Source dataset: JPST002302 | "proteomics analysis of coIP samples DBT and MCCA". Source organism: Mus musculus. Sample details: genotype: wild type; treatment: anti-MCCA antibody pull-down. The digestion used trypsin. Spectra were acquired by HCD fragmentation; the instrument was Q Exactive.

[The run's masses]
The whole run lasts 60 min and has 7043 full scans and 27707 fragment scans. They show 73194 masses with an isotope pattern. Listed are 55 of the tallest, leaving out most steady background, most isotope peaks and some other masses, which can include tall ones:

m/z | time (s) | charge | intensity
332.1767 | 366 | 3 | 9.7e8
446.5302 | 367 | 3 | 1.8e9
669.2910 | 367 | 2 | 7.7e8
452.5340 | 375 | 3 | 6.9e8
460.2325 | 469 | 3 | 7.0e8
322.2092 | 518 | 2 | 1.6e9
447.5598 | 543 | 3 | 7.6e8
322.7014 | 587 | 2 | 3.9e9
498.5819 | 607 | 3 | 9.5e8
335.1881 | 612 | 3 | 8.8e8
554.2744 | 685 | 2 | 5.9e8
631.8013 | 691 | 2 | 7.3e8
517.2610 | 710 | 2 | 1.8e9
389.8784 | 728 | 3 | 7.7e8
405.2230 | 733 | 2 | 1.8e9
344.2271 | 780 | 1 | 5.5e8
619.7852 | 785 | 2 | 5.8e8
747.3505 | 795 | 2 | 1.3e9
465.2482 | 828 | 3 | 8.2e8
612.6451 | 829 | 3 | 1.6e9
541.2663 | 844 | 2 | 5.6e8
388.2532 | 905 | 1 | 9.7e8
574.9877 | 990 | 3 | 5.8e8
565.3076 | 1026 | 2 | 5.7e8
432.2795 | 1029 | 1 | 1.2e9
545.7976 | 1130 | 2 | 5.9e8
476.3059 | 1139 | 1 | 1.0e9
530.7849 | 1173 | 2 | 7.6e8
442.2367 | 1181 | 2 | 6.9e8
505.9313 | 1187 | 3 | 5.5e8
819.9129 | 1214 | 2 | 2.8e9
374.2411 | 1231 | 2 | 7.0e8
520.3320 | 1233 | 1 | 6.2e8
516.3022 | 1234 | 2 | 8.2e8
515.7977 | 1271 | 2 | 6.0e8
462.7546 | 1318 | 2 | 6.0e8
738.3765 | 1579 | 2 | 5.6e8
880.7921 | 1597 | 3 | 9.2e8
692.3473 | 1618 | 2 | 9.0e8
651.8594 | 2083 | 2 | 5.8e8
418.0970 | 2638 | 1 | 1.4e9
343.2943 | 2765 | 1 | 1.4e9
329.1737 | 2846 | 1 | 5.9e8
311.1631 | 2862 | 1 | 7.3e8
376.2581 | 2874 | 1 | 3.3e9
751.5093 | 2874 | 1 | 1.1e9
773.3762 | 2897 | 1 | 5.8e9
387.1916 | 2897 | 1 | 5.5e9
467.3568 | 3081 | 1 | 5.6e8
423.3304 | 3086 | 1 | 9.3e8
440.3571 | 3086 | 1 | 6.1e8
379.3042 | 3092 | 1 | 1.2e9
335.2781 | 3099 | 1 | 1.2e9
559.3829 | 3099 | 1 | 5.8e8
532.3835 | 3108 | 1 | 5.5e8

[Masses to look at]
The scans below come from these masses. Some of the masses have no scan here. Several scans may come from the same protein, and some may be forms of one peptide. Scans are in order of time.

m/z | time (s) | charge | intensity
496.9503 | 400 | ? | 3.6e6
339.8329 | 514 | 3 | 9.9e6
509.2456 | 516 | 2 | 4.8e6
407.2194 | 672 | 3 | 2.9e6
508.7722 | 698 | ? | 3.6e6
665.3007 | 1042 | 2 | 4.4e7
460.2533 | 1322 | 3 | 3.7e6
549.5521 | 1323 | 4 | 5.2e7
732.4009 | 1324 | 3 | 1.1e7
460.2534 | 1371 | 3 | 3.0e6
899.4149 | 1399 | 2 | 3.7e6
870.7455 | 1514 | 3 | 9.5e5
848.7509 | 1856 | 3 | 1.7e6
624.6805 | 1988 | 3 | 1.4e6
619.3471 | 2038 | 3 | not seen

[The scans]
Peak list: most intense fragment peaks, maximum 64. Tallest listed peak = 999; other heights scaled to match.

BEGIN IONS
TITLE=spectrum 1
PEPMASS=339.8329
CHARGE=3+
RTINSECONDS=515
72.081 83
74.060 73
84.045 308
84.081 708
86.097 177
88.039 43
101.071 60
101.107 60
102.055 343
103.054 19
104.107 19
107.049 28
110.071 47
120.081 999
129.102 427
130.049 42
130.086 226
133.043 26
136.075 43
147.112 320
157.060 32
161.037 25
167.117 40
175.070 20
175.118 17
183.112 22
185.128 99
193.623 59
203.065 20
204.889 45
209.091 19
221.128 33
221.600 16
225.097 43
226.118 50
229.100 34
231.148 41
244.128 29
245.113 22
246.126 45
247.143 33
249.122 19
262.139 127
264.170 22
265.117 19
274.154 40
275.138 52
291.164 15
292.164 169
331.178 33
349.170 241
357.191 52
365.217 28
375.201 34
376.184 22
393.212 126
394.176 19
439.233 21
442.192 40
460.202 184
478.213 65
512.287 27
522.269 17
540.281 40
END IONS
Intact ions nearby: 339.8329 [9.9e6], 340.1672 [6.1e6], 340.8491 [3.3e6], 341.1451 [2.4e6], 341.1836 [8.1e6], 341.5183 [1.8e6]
Sequence: KYTFESDK
Probability: 99%
Explained peaks: y1++ (74.060), imm E-H2O (84.045), imm K-NH3 (84.081), imm D (88.039), a1 (101.107), imm E (102.055), imm F (120.081), y1-H2O (129.102), y1-NH3 (130.086), imm Y (136.075), y1 (147.112), SD-CO internal (175.070), SD internal (203.065), TF-CO internal (221.128), y2-H2O (244.128), y2-NH3 (245.113), TF internal (249.122), y2 (262.139), a2 (264.170), YT internal (265.117), b2-H2O (274.154), b2-NH3 (275.138), b2 (292.164), y3 (349.170), a3 (365.217), b3-H2O (375.201), b3-NH3 (376.184), b3 (393.212), y4-H2O (460.202), y4 (478.213), a4 (512.287), b4-H2O (522.269), b4 (540.281)

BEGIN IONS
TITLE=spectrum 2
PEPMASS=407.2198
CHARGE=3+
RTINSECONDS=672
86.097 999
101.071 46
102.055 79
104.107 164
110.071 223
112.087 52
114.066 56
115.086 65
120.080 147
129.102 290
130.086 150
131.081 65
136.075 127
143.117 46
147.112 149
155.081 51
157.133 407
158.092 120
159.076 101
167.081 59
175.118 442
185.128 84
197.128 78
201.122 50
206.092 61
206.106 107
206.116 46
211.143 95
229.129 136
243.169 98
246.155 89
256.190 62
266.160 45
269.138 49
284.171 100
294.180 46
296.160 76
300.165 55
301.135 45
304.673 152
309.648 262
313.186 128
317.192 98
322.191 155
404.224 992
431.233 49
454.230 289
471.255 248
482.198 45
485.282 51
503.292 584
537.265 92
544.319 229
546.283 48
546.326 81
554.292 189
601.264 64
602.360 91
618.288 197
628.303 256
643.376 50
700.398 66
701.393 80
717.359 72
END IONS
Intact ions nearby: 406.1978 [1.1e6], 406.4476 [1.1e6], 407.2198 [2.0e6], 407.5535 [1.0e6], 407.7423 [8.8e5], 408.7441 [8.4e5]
Sequence: KDLNM(+15.99)VVSAAR
Probability: 99%
Explained peaks: imm L/I (86.097), imm R-NH3 (112.087), SA-CO internal (131.081), y1-NH3 (158.092), SA internal (159.076), y1 (175.118), y2-NH3 (229.129), y2 (246.155), y3-NH3 (300.165), b5-NH3++ (301.135), b5++ (309.648), y3 (317.192), y4 (404.224), b4-NH3 (454.230), b4 (471.255), y5-H2O (485.282), y5 (503.292), y10++ (546.283), b5-CH4SO (554.292), b5-NH3 (601.264), y6 (602.360), b5 (618.288), b6 (717.359)

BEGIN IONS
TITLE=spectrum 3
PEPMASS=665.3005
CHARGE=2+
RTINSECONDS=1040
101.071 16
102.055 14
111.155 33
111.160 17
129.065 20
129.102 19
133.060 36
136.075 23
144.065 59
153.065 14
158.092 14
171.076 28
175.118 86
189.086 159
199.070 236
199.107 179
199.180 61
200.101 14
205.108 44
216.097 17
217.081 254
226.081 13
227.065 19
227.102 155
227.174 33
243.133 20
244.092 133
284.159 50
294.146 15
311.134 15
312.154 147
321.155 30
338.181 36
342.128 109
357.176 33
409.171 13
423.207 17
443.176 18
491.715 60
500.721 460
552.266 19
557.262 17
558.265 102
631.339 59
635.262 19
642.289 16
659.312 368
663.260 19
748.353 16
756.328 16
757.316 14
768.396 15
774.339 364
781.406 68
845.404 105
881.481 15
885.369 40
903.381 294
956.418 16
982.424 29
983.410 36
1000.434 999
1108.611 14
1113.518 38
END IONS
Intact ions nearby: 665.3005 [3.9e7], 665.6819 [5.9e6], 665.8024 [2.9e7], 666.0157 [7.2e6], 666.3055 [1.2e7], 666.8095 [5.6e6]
Sequence: DTLPEDTGYYR
Probability: 99%
Explained peaks: imm E (102.055), imm Y (136.075), y1-NH3 (158.092), y1 (175.118), a2 (189.086), b2-H2O (199.070), PE-CO internal (199.107), b2 (217.081), PE internal (227.102), b3-H2O (312.154), y2-NH3 (321.155), y2 (338.181), PED internal (342.128), PEDT internal (443.176), y8-H2O++ (491.715), y8++ (500.721), y9++ (557.262), y4 (558.265), y5-NH3 (642.289), y5 (659.312), PEDTGY internal (663.260), y6-H2O (756.328), y6-NH3 (757.316), y6 (774.339), y7-H2O (885.369), y7 (903.381), y8-H2O (982.424), y8-NH3 (983.410), y8 (1000.434), y9 (1113.518)
Likely interfering peptide: DQLEPPEIDM(+15.99)K/2 at m/z 665.81, with b2 (244.092), y2 (294.146), b3 (357.176), y3 (409.171), y6 (748.353), y7 (845.404)

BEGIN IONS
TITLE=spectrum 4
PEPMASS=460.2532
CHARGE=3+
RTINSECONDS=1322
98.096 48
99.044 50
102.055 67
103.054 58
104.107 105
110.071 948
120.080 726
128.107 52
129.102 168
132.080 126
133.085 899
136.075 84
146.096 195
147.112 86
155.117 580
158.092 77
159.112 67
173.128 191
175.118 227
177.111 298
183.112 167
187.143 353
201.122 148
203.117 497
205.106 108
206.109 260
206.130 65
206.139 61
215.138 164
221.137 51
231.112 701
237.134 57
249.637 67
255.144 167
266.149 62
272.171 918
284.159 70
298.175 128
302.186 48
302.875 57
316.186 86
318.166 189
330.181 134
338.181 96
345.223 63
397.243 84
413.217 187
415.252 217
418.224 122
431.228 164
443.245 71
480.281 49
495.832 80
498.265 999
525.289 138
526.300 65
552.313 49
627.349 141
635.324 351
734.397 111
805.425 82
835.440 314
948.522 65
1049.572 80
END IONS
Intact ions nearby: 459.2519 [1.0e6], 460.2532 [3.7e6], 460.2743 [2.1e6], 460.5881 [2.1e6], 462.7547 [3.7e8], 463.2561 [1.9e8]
Sequence: (+26.02)-FGVTITVHPEPR
Probability: 85%
Explained peaks: imm E (102.055), imm H (110.071), imm F (120.080), a1 (146.096), y1-NH3 (158.092), VT-CO internal (173.128), y1 (175.118), VT-H2O internal (183.112), TI-CO internal (187.143), VT internal (201.122), a2 (203.117), TI internal (215.138), b2 (231.112), VH internal (237.134), y4++ (249.637), y2-NH3 (255.144), y2 (272.171), TIT-H2O internal (298.175), a3 (302.186), TIT internal (316.186), y5++ (318.166), b3 (330.181), TVH internal (338.181), b4-H2O (413.217), VTIT internal (415.252), y7++ (418.224), b4 (431.228), y4 (498.265), y9++ (525.289), b5-H2O (526.300), b6-H2O (627.349), y5 (635.324), y6 (734.397), y7 (835.440), y8 (948.522), y9 (1049.572)

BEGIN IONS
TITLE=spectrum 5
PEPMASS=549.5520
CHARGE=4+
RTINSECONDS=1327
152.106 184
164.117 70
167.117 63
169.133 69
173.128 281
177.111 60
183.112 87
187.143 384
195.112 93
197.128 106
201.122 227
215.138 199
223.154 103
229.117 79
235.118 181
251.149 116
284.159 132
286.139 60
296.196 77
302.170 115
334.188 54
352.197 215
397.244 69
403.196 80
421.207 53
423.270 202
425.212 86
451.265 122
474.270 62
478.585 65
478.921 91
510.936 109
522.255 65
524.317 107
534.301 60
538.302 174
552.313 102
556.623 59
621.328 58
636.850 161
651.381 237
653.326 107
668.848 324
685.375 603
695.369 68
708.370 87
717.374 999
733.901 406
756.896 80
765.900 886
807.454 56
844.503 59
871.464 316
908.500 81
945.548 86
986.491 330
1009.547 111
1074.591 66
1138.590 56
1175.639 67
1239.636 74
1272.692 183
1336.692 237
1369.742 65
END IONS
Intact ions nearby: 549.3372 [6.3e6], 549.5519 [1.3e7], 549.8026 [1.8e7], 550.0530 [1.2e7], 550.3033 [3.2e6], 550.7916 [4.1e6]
Sequence: LTVTLHPPPTETTLRPM(+15.99)FK
Probability: 99%
Explained peaks: a2 (187.143), b2-H2O (197.128), b2 (215.138), TVT-H2O internal (284.159), b3-H2O (296.196), TVT internal (302.170), TLH-H2O internal (334.188), TLH internal (352.197), b4-H2O (397.244), VTLH internal (451.265), y4-CH4SO (474.270), y12+++ (478.585), y12+++ 13C (478.921), y13+++ (510.936), PPPTE internal (522.255), y14+++ (556.623), y11-CH4SO++ (636.850), y11++ (668.848), y12-CH4SO++ (685.375), y12-H2O++ (708.370), y12++ (717.374), y13-CH4SO++ (733.901), y13-H2O++ (756.896), y13++ (765.900), y6 (807.454), y7-CH4SO (844.503), y7 (908.500), y8-CH4SO (945.548), y8 (1009.547), y9-CH4SO (1074.591), y9 (1138.590), y10-CH4SO (1175.639), y10 (1239.636), y11-CH4SO (1272.692), y11 (1336.692), y12-CH4SO (1369.742)
Likely interfering peptide: IDGYIISYR/2 at m/z 550.29, with b2 (229.117), b3 (286.139), y3 (425.212), y5 (651.381), y7 (871.464), y8 (986.491)

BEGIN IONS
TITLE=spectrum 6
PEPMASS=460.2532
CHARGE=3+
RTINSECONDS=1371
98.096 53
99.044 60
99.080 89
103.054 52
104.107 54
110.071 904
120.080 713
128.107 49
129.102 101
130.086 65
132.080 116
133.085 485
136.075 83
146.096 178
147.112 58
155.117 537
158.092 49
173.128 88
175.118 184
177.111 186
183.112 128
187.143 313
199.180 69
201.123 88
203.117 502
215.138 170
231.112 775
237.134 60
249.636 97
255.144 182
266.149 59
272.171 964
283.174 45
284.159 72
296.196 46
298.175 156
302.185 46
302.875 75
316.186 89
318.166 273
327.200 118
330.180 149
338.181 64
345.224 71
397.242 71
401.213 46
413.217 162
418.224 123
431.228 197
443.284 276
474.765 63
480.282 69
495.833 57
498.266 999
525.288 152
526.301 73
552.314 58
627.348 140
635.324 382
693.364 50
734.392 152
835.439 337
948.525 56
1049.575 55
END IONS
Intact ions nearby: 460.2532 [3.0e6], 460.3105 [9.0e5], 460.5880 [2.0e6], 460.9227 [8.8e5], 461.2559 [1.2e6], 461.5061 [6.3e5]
The same precursor as scan 4. Recurring here: scan 4's y5, y5++, y6, y7, y7++, y8, y9 and y9++.
Sequence: (+26.02)-FGVTITVHPEPR
Probability: 90%
Explained peaks: imm H (110.071), imm F (120.080), a1 (146.096), y1-NH3 (158.092), VT-CO internal (173.128), y1 (175.118), VT-H2O internal (183.112), TI-CO internal (187.143), VT internal (201.123), a2 (203.117), TI internal (215.138), b2 (231.112), VH internal (237.134), y4++ (249.636), y2-NH3 (255.144), y2 (272.171), TIT-H2O internal (298.175), a3 (302.185), TIT internal (316.186), y5++ (318.166), b3 (330.180), TVH internal (338.181), y3 (401.213), b4-H2O (413.217), y7++ (418.224), b4 (431.228), y8++ (474.765), y4 (498.266), y9++ (525.288), b5-H2O (526.301), b6-H2O (627.348), y5 (635.324), y6 (734.392), y7 (835.439), y8 (948.525), y9 (1049.575)

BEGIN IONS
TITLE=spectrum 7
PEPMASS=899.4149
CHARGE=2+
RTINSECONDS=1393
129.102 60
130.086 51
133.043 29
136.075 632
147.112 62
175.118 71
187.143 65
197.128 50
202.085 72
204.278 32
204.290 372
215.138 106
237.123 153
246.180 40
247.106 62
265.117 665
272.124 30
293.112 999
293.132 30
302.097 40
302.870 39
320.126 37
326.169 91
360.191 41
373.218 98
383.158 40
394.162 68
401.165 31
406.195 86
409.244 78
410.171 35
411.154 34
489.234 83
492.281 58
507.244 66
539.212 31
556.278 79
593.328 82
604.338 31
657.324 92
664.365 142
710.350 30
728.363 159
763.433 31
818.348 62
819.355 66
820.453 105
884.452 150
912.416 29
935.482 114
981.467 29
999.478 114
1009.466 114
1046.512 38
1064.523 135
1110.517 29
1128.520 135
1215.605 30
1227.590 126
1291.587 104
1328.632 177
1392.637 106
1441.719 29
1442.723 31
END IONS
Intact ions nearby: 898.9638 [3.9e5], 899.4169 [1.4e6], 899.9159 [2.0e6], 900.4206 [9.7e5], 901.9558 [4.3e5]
Sequence: YEITYEDGVATM(+15.99)YVK
Probability: 99%
Explained peaks: y1-H2O (129.102), y1-NH3 (130.086), imm Y (136.075), y1 (147.112), IT-CO internal (187.143), IT-H2O internal (197.128), IT internal (215.138), y2 (246.180), a2 (265.117), DGV internal (272.124), b2 (293.112), EDG internal (302.097), ATM(+15.99) internal (320.126), TYE internal (394.162), EDGV internal (401.165), b3 (406.195), y3 (409.244), M(+15.99)YV internal (410.171), b4-H2O (489.234), y4-CH4SO (492.281), b4 (507.244), y4 (556.278), y5-CH4SO (593.328), y5 (657.324), y6-CH4SO (664.365), y6-H2O (710.350), y6 (728.363), y7-CH4SO (763.433), y8-CH4SO (820.453), y8 (884.452), y9-CH4SO (935.482), y9-H2O (981.467), y9 (999.478), y10-CH4SO (1064.523), y10-H2O (1110.517), y10 (1128.520), y11-CH4SO (1227.590), y11 (1291.587), y12-CH4SO (1328.632), y12 (1392.637), y13-CH4SO (1441.719), y13-CH4SO 13C (1442.723)

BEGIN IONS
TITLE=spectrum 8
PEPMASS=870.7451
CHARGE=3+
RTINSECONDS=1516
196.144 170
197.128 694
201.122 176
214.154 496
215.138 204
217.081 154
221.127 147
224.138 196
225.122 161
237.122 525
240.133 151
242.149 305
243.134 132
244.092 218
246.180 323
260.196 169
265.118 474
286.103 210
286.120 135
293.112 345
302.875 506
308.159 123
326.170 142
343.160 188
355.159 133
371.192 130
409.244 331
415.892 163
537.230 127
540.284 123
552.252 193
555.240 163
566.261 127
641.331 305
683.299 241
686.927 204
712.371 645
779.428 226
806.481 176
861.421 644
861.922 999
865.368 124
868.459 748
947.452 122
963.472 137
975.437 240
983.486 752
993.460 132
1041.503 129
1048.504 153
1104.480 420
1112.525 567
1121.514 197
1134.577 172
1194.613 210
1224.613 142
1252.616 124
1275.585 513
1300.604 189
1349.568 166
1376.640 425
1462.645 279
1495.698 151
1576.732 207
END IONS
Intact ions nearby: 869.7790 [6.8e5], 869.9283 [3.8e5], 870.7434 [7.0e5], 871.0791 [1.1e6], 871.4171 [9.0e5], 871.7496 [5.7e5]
Sequence: QLENSEKYEITYEDGVATMYVK
Probability: 99%
Explained peaks: IT-H2O internal (197.128), a2 (214.154), IT internal (215.138), SE internal (217.081), b2-H2O (224.138), b2-NH3 (225.122), TY-CO internal (237.122), b2 (242.149), LE internal (243.134), EN internal (244.092), y2 (246.180), TY internal (265.118), YE internal (293.112), DGVA internal (343.160), b3 (371.192), y3 (409.244), y4 (540.284), b9-H2O++ (552.252), b5-NH3 (555.240), y5 (641.331), b6-H2O (683.299), y6 (712.371), y8 (868.459), b8-NH3 (975.437), y9 (983.486), b9-NH3 (1104.480), y10 (1112.525), b9 (1121.514), y11 (1275.585), y12 (1376.640)

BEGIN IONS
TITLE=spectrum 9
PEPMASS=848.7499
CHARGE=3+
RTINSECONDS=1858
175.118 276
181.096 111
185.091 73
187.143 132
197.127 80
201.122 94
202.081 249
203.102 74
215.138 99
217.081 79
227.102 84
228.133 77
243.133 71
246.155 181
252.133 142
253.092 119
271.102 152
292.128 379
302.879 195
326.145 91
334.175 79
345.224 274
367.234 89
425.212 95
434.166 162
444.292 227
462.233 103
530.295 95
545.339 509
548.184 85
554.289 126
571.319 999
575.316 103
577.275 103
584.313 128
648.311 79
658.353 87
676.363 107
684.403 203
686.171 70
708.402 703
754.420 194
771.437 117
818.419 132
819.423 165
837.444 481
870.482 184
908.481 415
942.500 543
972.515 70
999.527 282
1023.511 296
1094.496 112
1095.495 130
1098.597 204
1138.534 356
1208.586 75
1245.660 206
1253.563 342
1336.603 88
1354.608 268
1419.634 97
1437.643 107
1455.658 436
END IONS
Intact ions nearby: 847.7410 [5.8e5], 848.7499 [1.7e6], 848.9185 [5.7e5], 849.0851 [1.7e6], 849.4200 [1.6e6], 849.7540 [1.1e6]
Sequence: GLYQLTINSVTTDDDAEYTVVAR
Probability: 99%
Explained peaks: y1 (175.118), TT-H2O internal (185.091), LT-CO internal (187.143), LT-H2O internal (197.127), VT internal (201.122), NS internal (202.081), TT internal (203.102), LT internal (215.138), TD internal (217.081), IN internal (228.133), y2 (246.155), YQ internal (292.128), b3 (334.175), y3 (345.224), y4 (444.292), b4 (462.233), y5 (545.339), b5 (575.316), b6-H2O (658.353), b6 (676.363), y6 (708.402), b7-H2O (771.437), y7 (837.444), y8 (908.481), b9-H2O (972.515), y9 (1023.511), y10 (1138.534), y11 (1253.563), y12-H2O (1336.603), y12 (1354.608), y13-H2O (1437.643), y13 (1455.658)

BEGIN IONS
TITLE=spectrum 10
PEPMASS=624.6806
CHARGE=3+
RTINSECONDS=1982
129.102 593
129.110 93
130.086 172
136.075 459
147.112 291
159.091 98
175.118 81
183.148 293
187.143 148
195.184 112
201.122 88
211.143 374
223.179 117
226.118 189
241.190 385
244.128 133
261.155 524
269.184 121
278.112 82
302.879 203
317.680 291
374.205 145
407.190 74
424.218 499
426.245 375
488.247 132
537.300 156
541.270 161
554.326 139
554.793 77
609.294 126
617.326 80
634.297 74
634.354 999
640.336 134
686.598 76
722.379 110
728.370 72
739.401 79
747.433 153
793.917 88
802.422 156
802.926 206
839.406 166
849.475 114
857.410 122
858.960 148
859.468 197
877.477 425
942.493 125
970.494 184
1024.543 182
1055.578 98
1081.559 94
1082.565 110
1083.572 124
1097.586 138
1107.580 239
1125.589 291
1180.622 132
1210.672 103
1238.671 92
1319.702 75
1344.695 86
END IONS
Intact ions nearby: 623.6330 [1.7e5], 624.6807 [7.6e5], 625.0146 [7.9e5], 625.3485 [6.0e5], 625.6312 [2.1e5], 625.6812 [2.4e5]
Sequence: (+42.01)-LLERPPEFTLPLYNK
Probability: 70%
Explained peaks: y1-H2O (129.102), y1-NH3 (130.086), imm Y (136.075), y1 (147.112), LP-CO internal (183.148), LP internal (211.143), a2 (241.190), y2-NH3 (244.128), y2 (261.155), b2 (269.184), YN internal (278.112), y5++ (317.680), PLY internal (374.205), y3-NH3 (407.190), y3 (424.218), PLYN internal (488.247), y4 (537.300), b4 (554.326), y5-NH3 (617.326), y5 (634.354), y6 (747.433), y13-NH3++ (793.917), y13++ (802.422), y13++ 13C (802.926), a7 (849.475), y14++ (858.960), b7-H2O (859.468), b7 (877.477), b8 (1024.543), b9-H2O (1107.580), b9 (1125.589), a10 (1210.672), b10 (1238.671)

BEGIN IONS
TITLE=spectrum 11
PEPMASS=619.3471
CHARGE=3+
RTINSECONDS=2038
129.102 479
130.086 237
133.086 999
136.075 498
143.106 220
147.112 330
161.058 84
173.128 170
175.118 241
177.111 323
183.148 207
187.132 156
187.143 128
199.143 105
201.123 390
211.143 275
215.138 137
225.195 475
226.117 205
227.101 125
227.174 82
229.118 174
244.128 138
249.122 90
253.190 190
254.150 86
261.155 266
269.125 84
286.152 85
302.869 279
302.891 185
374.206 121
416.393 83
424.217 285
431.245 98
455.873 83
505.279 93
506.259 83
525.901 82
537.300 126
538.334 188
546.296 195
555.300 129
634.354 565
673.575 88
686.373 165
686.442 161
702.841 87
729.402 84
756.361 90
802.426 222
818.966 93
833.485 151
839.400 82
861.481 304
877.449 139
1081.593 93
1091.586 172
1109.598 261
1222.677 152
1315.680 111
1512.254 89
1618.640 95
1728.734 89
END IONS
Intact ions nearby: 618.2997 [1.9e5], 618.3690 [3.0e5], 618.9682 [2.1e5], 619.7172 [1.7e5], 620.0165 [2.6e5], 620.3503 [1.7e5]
Sequence: (+26.02)-LLERPPEFTLPLYNK
Probability: 75%
Explained peaks: y1-H2O (129.102), y1-NH3 (130.086), imm Y (136.075), y1 (147.112), a2 (225.195), y2-NH3 (244.128), b2 (253.190), y2 (261.155), PLY internal (374.206), y3 (424.217), b7++ (431.245), y4 (537.300), b4 (538.334), b9-H2O++ (546.296), b9++ (555.300), y5 (634.354), y13++ (802.426), a7 (833.485), b7 (861.481), b9-H2O (1091.586), b9 (1109.598), b10 (1222.677)

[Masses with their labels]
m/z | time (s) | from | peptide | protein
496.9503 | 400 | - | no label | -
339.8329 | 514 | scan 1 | KYTFESDK | Ttn
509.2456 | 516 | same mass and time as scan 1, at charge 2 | KYTFESDK | Ttn
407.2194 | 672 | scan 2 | KDLNM(+15.99)VVSAAR | Ttn
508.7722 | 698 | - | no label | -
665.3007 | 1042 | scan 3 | DTLPEDTGYYR | Ttn
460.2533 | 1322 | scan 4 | (+26.02)-FGVTITVHPEPR | Ttn
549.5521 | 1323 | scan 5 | LTVTLHPPPTETTLRPM(+15.99)FK | Ttn
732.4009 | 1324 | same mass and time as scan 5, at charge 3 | LTVTLHPPPTETTLRPM(+15.99)FK | Ttn
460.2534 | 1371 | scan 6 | (+26.02)-FGVTITVHPEPR | Ttn
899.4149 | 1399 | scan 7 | YEITYEDGVATM(+15.99)YVK | Ttn
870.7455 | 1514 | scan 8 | QLENSEKYEITYEDGVATMYVK | Ttn
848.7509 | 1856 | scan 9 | GLYQLTINSVTTDDDAEYTVVAR | Ttn
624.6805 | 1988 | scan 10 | (+42.01)-LLERPPEFTLPLYNK (uncertain) | Ttn, if the peptide is right
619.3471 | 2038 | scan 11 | (+26.02)-LLERPPEFTLPLYNK (uncertain) | Ttn, if the peptide is right

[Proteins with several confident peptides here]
- Scans 1, 2, 3, 4, 5, 6, 7, 8 and 9: 8 peptides of Titin (Ttn, A2ASS6). These scans cover residues 33321-33331, 33397-33418, 33497-33508, 33526-33556, 33568-33586 and 33645-33655 of its 35213 residues. Scans 10 and 11 may belong here too.